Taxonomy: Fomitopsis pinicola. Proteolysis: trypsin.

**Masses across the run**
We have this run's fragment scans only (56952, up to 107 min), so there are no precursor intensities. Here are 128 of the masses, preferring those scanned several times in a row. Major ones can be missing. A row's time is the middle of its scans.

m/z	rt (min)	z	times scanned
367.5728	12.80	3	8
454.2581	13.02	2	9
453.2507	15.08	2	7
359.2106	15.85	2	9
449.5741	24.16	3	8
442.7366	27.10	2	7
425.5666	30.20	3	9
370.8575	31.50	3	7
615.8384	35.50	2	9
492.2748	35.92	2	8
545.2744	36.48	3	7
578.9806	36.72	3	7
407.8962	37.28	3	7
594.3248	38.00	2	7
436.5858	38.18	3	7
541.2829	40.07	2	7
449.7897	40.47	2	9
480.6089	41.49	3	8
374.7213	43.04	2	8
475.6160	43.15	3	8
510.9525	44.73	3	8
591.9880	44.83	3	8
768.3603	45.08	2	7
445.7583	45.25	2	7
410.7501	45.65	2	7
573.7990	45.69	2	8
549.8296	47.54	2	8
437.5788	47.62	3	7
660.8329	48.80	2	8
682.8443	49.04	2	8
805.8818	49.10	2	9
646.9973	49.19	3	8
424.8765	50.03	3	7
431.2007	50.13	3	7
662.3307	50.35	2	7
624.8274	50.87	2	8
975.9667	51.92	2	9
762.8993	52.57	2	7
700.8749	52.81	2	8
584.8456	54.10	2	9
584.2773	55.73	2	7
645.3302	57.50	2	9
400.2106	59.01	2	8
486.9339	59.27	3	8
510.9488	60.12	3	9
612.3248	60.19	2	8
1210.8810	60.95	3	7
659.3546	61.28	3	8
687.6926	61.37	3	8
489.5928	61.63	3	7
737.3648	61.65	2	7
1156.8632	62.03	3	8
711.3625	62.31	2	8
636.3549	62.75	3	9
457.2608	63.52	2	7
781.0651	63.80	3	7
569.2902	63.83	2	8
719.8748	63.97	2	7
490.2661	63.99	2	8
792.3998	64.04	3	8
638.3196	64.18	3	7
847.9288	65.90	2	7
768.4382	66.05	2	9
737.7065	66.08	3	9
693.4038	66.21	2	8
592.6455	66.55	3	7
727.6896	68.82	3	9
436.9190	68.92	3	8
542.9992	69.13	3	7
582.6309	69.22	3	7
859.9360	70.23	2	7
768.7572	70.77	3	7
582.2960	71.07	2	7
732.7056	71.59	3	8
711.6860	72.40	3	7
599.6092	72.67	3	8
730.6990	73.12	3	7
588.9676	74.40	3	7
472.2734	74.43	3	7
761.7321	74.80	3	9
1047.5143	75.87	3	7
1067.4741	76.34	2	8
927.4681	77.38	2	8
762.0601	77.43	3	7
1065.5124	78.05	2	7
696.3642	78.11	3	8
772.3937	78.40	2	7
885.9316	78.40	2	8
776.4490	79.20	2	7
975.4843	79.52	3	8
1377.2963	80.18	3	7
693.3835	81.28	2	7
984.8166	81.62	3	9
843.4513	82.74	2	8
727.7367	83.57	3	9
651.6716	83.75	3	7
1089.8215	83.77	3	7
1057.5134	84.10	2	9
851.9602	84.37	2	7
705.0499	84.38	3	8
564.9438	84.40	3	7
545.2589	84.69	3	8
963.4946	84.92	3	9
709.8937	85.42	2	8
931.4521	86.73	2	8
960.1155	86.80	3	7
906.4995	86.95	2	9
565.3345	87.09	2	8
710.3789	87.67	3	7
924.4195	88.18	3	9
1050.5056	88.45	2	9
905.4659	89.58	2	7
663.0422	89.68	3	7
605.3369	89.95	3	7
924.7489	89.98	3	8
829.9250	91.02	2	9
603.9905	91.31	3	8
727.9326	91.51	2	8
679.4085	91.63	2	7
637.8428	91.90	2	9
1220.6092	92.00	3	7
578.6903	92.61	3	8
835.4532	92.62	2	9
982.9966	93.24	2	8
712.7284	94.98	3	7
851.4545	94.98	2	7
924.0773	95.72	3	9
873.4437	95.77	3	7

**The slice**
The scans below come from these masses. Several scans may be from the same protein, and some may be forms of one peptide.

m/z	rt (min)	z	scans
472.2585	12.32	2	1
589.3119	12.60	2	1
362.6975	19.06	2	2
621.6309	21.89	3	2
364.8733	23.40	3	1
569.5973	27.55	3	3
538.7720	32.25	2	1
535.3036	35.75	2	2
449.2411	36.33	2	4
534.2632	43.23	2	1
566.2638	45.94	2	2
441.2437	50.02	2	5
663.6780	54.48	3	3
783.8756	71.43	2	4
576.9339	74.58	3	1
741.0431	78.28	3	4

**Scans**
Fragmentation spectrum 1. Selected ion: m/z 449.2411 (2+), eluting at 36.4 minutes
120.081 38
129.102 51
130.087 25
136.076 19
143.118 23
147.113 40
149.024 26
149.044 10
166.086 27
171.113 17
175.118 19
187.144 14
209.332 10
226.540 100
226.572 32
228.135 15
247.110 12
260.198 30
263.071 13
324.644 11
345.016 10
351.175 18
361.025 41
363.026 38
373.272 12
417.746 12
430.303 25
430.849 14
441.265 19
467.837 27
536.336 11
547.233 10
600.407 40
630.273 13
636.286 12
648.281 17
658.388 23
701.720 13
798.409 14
Identified fragments: 129.10 (y1-H2O) | 130.09 (y1-NH3) | 136.08 (imm(Y)) | 147.11 (y1) | 247.11 (b2) | 260.20 (y2) | 536.34 (y4) | 798.41 (y6)
Potential peptides:
  VM(+15.99)DYLIK [99%]
Protein: non-chaperonin molecular chaperone ATPase (FOMPIDRAFT_1054958, S8DPM8, Fomitopsis schrenkii)
Apparently also in the isolation window: DM(+15.99)RQTVAVGIIK [z=3] - 263.07 (b2) | 430.30 (y4) | 547.23 (b4) | 600.41 (y6) | 648.28 (b5)

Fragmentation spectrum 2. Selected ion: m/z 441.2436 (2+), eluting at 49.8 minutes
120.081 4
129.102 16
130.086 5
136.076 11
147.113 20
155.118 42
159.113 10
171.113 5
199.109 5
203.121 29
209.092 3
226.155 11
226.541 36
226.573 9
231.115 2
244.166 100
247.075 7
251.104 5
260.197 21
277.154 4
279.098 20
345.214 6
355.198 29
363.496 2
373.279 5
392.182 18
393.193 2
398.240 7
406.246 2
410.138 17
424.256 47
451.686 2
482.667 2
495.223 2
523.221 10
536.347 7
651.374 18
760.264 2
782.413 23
Relative to scan 1, this peptide measures about 16.00 Da lighter. Recurring here: scan 1's y1, y2 and y4. Moved by the same mass: that scan's b2 to 231.12, y6 to 782.41.
Identified fragments: 129.10 (y1-H2O) | 130.09 (y1-NH3) | 136.08 (imm(Y)) | 147.11 (y1) | 203.12 (a2) | 231.12 (b2) | 260.20 (y2) | 373.28 (y3) | 392.18 (int DYL) | 410.14 (int MDY) | 523.22 (int MDYL) | 536.35 (y4) | 651.37 (y5) | 782.41 (y6)
Potential peptides:
  VMDYLIK [99%]
Protein: non-chaperonin molecular chaperone ATPase (FOMPIDRAFT_1054958, S8DPM8, Fomitopsis schrenkii)

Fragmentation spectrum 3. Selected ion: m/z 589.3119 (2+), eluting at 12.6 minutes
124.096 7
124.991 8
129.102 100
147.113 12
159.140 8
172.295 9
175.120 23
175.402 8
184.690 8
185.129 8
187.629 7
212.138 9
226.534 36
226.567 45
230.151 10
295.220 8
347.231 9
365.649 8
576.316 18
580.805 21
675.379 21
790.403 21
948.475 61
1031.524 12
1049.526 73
Identified fragments: 175.12 (y1) | 212.14 (b2-H2O) | 230.15 (b2) | 576.32 (y5) | 580.81 (prec-NH3++) | 675.38 (y6) | 790.40 (y7) | 948.48 (y9) | 1031.52 (y10-H2O) | 1049.53 (y10)
Potential peptides:
  KTGTDVSSNLR [99%]
Protein: non-chaperonin molecular chaperone ATPase (FOMPIDRAFT_1054958, S8DPM8, Fomitopsis schrenkii)

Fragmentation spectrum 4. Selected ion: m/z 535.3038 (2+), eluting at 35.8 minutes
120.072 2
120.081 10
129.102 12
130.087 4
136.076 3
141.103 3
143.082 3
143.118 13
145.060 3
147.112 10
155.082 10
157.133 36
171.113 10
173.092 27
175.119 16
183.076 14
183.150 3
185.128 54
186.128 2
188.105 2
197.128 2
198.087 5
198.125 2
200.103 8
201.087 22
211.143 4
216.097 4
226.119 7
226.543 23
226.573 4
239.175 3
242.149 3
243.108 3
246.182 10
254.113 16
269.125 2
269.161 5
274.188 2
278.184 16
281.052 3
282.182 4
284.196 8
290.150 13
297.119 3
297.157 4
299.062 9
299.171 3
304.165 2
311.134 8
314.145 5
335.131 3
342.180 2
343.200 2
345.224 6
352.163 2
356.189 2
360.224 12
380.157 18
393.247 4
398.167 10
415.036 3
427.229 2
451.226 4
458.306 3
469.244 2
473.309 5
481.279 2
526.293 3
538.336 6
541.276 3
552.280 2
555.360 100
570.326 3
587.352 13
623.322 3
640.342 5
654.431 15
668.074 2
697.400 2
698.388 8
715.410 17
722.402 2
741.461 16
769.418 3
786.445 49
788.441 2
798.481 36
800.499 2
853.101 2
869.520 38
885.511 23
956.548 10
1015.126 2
Identified fragments: 173.09 (a2) | 175.12 (y1) | 183.08 (b2-H2O) | 198.09 (int AGS-H2O) | 200.10 (int AAG) | 201.09 (b2) | 216.10 (int AGS) | 254.11 (b3-H2O) | 274.19 (y2) | 278.18 (y5++) | 282.18 (int PLA) | 311.13 (b4-H2O) | 345.22 (y3) | 398.17 (b5-H2O) | 458.31 (y4) | 526.29 (prec-H2O++) | 538.34 (y5-NH3) | 555.36 (y5) | 654.43 (y6) | 741.46 (y7) | 798.48 (y8) | 869.52 (y9)
Potential peptides:
  EAAGSVPLAVR [99%]
Protein: GH16 domain-containing protein (FOMPIDRAFT_131833, S8EJT5, Fomitopsis schrenkii)
Apparently also in the isolation window: LAVAQNLNVK [z=2] - 147.11 (y1) | 185.13 (b2) | 246.18 (y2) | 284.20 (b3) | 360.22 (y3) | 473.31 (y4) | 587.35 (y5) | 715.41 (y6) | 786.45 (y7) | 885.51 (y8) | 956.55 (y9)

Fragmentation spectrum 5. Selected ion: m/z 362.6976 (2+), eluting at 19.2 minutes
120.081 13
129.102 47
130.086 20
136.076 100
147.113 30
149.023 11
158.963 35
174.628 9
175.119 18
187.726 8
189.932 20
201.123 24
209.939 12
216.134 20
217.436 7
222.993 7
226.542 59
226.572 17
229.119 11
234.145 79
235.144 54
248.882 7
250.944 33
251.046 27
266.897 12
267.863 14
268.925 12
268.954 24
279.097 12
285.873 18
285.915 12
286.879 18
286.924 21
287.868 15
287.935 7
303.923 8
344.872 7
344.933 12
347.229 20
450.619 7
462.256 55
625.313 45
Identified fragments: no assignments
Potential peptides: unassigned

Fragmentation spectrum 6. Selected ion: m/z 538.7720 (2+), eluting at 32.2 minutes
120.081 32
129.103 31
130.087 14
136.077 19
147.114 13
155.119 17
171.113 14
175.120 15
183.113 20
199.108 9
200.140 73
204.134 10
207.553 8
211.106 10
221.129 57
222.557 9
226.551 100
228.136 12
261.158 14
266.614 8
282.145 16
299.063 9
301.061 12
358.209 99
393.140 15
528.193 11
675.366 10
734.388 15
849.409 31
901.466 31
Identified fragments: 129.10 (y1-H2O) | 130.09 (y1-NH3) | 136.08 (imm(Y)) | 147.11 (y1) | 200.14 (a2) | 204.13 (y2) | 228.14 (b2) | 261.16 (y3) | 358.21 (y4) | 393.14 (int DYN) | 734.39 (y7) | 849.41 (y8)
Potential peptides:
  NLDYNVPGGK [99%]
Protein: (2E,6E)-farnesyl diphosphate synthase (FOMPIDRAFT_1015216, S8FWU0, Fomitopsis schrenkii)

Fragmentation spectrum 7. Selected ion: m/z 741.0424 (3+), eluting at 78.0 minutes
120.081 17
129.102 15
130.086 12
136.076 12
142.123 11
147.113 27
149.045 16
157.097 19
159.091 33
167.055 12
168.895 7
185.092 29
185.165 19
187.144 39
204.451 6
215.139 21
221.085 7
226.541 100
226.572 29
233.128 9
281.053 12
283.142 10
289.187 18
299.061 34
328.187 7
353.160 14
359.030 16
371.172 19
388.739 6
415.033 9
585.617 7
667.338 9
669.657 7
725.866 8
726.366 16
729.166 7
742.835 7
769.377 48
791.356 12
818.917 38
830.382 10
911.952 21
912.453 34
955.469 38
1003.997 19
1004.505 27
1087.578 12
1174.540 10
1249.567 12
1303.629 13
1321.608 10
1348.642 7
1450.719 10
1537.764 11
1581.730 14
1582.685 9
Identified fragments: 120.08 (imm(F)) | 129.10 (y1-H2O) | 130.09 (y1-NH3) | 147.11 (y1) | 159.09 (imm(W)) | 187.14 (a2) | 215.14 (b2) | 289.19 (y3) | 328.19 (y7-H2O++) | 353.16 (int PSW-H2O) | 371.17 (int PSW) | 725.87 (y13++) | 769.38 (y14++) | 818.92 (y15++) | 911.95 (y16++) | 912.45 (y16++ isotope) | 955.47 (y17++) | 1004.00 (y18++) | 1004.51 (y18++ isotope) | 1087.58 (y10) | 1450.72 (y13) | 1537.76 (y14)
Potential peptides:
  ITPSWVSFTDEERLVGDAAK [99%]
Protein: non-chaperonin molecular chaperone ATPase (FOMPIDRAFT_1054958, S8DPM8, Fomitopsis schrenkii)

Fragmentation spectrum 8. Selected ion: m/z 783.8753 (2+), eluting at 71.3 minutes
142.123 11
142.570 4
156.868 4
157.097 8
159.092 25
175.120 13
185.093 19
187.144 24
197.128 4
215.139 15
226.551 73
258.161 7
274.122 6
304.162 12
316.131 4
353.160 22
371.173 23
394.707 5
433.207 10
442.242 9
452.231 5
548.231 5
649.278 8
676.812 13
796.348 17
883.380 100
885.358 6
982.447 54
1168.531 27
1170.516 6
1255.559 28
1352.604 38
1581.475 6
Relative to scan 7, the neutral mass is about 654.37 Da lighter. Shared peaks include that scan's b2. Shifted by that mass, divided by the ion's charge: scan 7's y10 to 433.21 (y3 here), y13 to 796.35 (y6 here), y14 to 883.38 (y7 here), y18++ to 676.81 (y11++ here).
Identified fragments: 157.10 (int PS-CO) | 159.09 (imm(W)) | 175.12 (y1) | 185.09 (int PS) | 187.14 (a2) | 197.13 (b2-H2O) | 215.14 (b2) | 304.16 (y2) | 353.16 (int PSW-H2O) | 371.17 (int PSW) | 433.21 (y3) | 548.23 (y4) | 649.28 (y5) | 676.81 (y11++) | 796.35 (y6) | 883.38 (y7) | 982.45 (y8) | 1168.53 (y9) | 1255.56 (y10) | 1352.60 (y11)
Potential peptides:
  ITPSWVSFTDEER [99%]
Protein: non-chaperonin molecular chaperone ATPase (FOMPIDRAFT_1054958, S8DPM8, Fomitopsis schrenkii)

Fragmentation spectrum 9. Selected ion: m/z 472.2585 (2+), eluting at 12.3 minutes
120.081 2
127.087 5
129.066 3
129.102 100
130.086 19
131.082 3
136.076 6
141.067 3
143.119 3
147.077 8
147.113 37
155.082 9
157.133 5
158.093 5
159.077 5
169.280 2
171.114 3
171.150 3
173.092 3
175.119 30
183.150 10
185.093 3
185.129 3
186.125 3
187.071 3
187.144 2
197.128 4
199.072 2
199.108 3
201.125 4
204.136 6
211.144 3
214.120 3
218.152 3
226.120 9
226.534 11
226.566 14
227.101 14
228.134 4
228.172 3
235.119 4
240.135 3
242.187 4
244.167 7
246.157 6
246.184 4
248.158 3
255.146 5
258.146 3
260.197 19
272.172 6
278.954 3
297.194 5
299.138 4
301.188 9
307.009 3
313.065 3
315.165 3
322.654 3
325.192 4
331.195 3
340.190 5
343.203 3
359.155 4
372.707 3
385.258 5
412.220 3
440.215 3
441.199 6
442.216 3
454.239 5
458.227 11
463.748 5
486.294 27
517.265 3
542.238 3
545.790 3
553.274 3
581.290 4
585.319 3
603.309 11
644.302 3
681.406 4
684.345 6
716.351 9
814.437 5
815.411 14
Identified fragments: 129.10 (y1-H2O) | 130.09 (y1-NH3) | 147.11 (y1) | 211.14 (b2-NH3) | 228.17 (b2) | 242.19 (y2-H2O) | 260.20 (y2) | 325.19 (b3-H2O) | 340.19 (int PEI) | 343.20 (b3) | 440.22 (b4-H2O) | 441.20 (b4-NH3) | 458.23 (b4) | 463.75 (prec-NH3++) | 486.29 (y4) | 716.35 (y6) | 815.41 (y7)
Potential peptides:
  KVDDPEIK [99%]
Protein: non-chaperonin molecular chaperone ATPase (FOMPIDRAFT_1054958, S8DPM8, Fomitopsis schrenkii)

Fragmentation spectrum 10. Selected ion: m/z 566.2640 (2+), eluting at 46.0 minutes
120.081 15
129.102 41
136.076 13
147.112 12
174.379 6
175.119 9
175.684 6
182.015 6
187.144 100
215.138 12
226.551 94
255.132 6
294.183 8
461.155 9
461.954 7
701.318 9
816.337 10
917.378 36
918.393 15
Identified fragments: 120.08 (imm(F)) | 129.10 (y1-H2O) | 136.08 (imm(Y)) | 147.11 (y1) | 187.14 (a2) | 215.14 (b2) | 294.18 (y2) | 701.32 (y5) | 816.34 (y6) | 917.38 (y7)
Potential peptides:
  TLTDDEYFK [99%]
Protein: (2E,6E)-farnesyl diphosphate synthase (FOMPIDRAFT_1015216, S8FWU0, Fomitopsis schrenkii)

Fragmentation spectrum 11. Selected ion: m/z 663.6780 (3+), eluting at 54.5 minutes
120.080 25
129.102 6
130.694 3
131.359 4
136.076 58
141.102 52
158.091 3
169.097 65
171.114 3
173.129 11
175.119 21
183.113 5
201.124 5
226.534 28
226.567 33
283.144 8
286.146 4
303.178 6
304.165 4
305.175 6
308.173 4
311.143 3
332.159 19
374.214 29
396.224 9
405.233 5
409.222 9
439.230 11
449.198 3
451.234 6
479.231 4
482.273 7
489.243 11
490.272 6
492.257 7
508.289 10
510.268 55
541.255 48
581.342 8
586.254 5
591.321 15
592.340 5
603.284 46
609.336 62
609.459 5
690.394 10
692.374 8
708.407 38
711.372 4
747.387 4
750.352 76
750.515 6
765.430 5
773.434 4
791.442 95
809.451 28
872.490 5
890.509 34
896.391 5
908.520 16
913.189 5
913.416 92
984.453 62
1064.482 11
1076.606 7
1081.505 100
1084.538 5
Identified fragments: 120.08 (imm(F)) | 136.08 (imm(Y)) | 141.10 (int PA-CO) | 158.09 (y1-NH3) | 169.10 (int PA) | 171.11 (int AV) | 173.13 (a2) | 175.12 (y1) | 183.11 (b2-H2O) | 201.12 (b2) | 303.18 (y2) | 305.18 (b6++) | 308.17 (int HAV) | 332.16 (int PAY) | 374.21 (y3) | 396.22 (b8-H2O++) | 405.23 (b8++) | 409.22 (int VTHA) | 439.23 (b4) | 479.23 (int PAYF) | 482.27 (a5) | 489.24 (y4) | 492.26 (b5-H2O) | 510.27 (b5) | 541.26 (y9++) | 581.34 (a6) | 586.25 (y5-NH3) | 591.32 (b6-H2O) | 603.28 (y5) | 609.34 (b6) | 690.39 (b7-H2O) | 708.41 (b7) | 750.35 (y6) | 791.44 (b8-H2O) | 809.45 (b8) | 890.51 (b9-H2O) | 896.39 (y7-NH3) | 908.52 (b9) | 913.42 (y7) | 984.45 (y8) | 1064.48 (y9-NH3) | 1076.61 (b11) | 1081.51 (y9)
Potential peptides:
  TVTHAVVTVPAYFNDAQR [99%]
Protein: non-chaperonin molecular chaperone ATPase (FOMPIDRAFT_1054958, S8DPM8, Fomitopsis schrenkii)

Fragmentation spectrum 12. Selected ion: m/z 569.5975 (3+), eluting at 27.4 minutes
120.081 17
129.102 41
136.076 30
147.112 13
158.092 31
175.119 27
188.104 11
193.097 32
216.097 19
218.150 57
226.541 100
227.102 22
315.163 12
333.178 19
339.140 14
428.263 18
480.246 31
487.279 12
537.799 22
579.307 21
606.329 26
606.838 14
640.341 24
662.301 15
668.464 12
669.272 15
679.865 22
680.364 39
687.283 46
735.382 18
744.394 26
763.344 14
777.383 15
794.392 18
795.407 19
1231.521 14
Identified fragments: 120.08 (imm(F)) | 129.10 (y1-H2O) | 136.08 (imm(Y)) | 147.11 (y1) | 158.09 (a2) | 188.10 (int NT-CO) | 216.10 (int NT) | 218.15 (y2) | 227.10 (int PE) | 315.16 (y3-H2O) | 333.18 (y3) | 339.14 (int HSN) | 480.25 (y4) | 579.31 (y5) | 669.27 (b6-H2O) | 680.36 (y6) | 687.28 (b6) | 777.38 (y7-NH3) | 794.39 (y7)
Potential peptides:
  NAYHSNPENTVFDAK [99%]
Protein: non-chaperonin molecular chaperone ATPase (FOMPIDRAFT_1054958, S8DPM8, Fomitopsis schrenkii)

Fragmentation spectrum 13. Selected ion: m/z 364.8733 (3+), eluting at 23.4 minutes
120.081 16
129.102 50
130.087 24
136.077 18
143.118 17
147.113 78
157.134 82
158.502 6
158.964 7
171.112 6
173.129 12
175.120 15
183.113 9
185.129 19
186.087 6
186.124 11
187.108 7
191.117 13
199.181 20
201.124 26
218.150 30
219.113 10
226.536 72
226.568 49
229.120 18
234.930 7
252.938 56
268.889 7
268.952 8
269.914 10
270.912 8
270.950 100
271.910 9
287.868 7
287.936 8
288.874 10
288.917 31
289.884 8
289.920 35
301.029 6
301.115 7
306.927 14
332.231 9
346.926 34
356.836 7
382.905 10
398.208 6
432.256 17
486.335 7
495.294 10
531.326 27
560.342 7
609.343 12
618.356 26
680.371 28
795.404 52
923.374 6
Identified fragments: 129.10 (y1-H2O) | 130.09 (y1-NH3) | 136.08 (imm(Y)) | 147.11 (y1) | 157.13 (a2) | 185.13 (b2) | 301.12 (int DAN) | 332.23 (y3) | 398.21 (y7++) | 495.29 (y4) | 609.34 (y5) | 680.37 (y6) | 795.40 (y7)
Potential peptides:
  ALLDANYGKK [99%]
Protein: (2E,6E)-farnesyl diphosphate synthase (FOMPIDRAFT_1015216, S8FWU0, Fomitopsis schrenkii)

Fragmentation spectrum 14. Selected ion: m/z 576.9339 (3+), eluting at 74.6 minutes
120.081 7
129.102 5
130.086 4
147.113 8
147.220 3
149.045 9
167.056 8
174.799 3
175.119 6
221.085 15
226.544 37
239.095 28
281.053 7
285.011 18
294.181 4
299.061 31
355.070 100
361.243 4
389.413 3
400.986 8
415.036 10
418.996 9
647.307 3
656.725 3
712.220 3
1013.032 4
Identified fragments: no assignments
Potential peptides: no confident match

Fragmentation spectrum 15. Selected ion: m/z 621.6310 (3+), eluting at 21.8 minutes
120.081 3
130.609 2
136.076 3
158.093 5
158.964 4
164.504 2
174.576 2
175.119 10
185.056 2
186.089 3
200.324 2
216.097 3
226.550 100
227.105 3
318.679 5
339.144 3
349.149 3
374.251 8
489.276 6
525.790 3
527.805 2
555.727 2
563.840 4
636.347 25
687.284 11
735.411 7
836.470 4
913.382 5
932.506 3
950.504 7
Relative to scan 12, this peptide measures about 156.10 Da heavier. Recurring here: that scan's b6. Moved by the same mass: scan 12's y2 to 374.25 (y3 here), y3 to 489.28 (y4 here), y4 to 636.35 (y5 here), y5 to 735.41 (y6 here), y6 to 836.47 (y7 here).
Identified fragments: 120.08 (imm(F)) | 136.08 (imm(Y)) | 158.09 (a2) | 175.12 (y1) | 186.09 (b2) | 216.10 (int NT) | 227.11 (int PE) | 318.68 (y5++) | 349.15 (b3) | 374.25 (y3) | 489.28 (y4) | 555.73 (b10-H2O++) | 636.35 (y5) | 687.28 (b6) | 735.41 (y6) | 836.47 (y7) | 913.38 (b8) | 932.51 (y8-H2O) | 950.50 (y8)
Potential peptides:
  NAYHSNPENTVFDAKR [99%]
Protein: non-chaperonin molecular chaperone ATPase (FOMPIDRAFT_1054958, S8DPM8, Fomitopsis schrenkii)

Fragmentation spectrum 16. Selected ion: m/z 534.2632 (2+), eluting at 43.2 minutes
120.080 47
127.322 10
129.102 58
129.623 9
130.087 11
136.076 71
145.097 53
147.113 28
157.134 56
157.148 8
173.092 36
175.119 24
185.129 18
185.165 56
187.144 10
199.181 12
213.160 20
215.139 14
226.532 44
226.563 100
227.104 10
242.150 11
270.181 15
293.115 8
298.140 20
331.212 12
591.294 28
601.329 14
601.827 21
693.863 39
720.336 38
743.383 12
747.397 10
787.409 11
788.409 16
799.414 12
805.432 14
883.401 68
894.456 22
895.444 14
Identified fragments: 136.08 (imm(Y)) | 157.13 (a2) | 175.12 (y1) | 185.13 (b2) | 331.21 (y3) | 591.29 (y5) | 720.34 (y6) | 883.40 (y7)
Potential peptides:
  ALYEEMGVR [99%]
Protein: (2E,6E)-farnesyl diphosphate synthase (FOMPIDRAFT_1015216, S8FWU0, Fomitopsis schrenkii)

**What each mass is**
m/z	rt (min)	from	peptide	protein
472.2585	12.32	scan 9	KVDDPEIK	non-chaperonin molecular chaperone ATPase (S8DPM8)
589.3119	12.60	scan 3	KTGTDVSSNLR	non-chaperonin molecular chaperone ATPase (S8DPM8)
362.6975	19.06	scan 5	not assigned	-
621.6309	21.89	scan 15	NAYHSNPENTVFDAKR	non-chaperonin molecular chaperone ATPase (S8DPM8)
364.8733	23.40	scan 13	ALLDANYGKK	(2E,6E)-farnesyl diphosphate synthase (S8FWU0)
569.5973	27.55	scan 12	NAYHSNPENTVFDAK	non-chaperonin molecular chaperone ATPase (S8DPM8)
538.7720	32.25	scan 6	NLDYNVPGGK	(2E,6E)-farnesyl diphosphate synthase (S8FWU0)
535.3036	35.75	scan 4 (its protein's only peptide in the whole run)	EAAGSVPLAVR	GH16 domain-containing protein (S8EJT5) (rests on one peptide)
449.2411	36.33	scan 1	VM(+15.99)DYLIK	non-chaperonin molecular chaperone ATPase (S8DPM8)
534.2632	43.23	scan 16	ALYEEMGVR	(2E,6E)-farnesyl diphosphate synthase (S8FWU0)
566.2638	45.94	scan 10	TLTDDEYFK	(2E,6E)-farnesyl diphosphate synthase (S8FWU0)
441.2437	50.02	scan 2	VMDYLIK	non-chaperonin molecular chaperone ATPase (S8DPM8)
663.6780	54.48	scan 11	TVTHAVVTVPAYFNDAQR	non-chaperonin molecular chaperone ATPase (S8DPM8)
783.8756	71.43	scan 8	ITPSWVSFTDEER	non-chaperonin molecular chaperone ATPase (S8DPM8)
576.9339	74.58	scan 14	not assigned	-
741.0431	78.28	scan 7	ITPSWVSFTDEERLVGDAAK	non-chaperonin molecular chaperone ATPase (S8DPM8)

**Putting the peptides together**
- Scans 1, 2, 3, 7, 8, 9, 11, 12 and 15: 8 peptides of non-chaperonin molecular chaperone ATPase (FOMPIDRAFT_1054958, S8DPM8, Fomitopsis schrenkii). These scans cover residues 81-116, 121-128, 162-179, 260-266 and 271-281 of its 655 residues.
- Scans 6, 10, 13 and 16: 4 peptides of (2E,6E)-farnesyl diphosphate synthase (FOMPIDRAFT_1015216, S8FWU0, Fomitopsis schrenkii). These scans cover residues 45-54, 72-80, 287-296 and 306-314 of its 366 residues.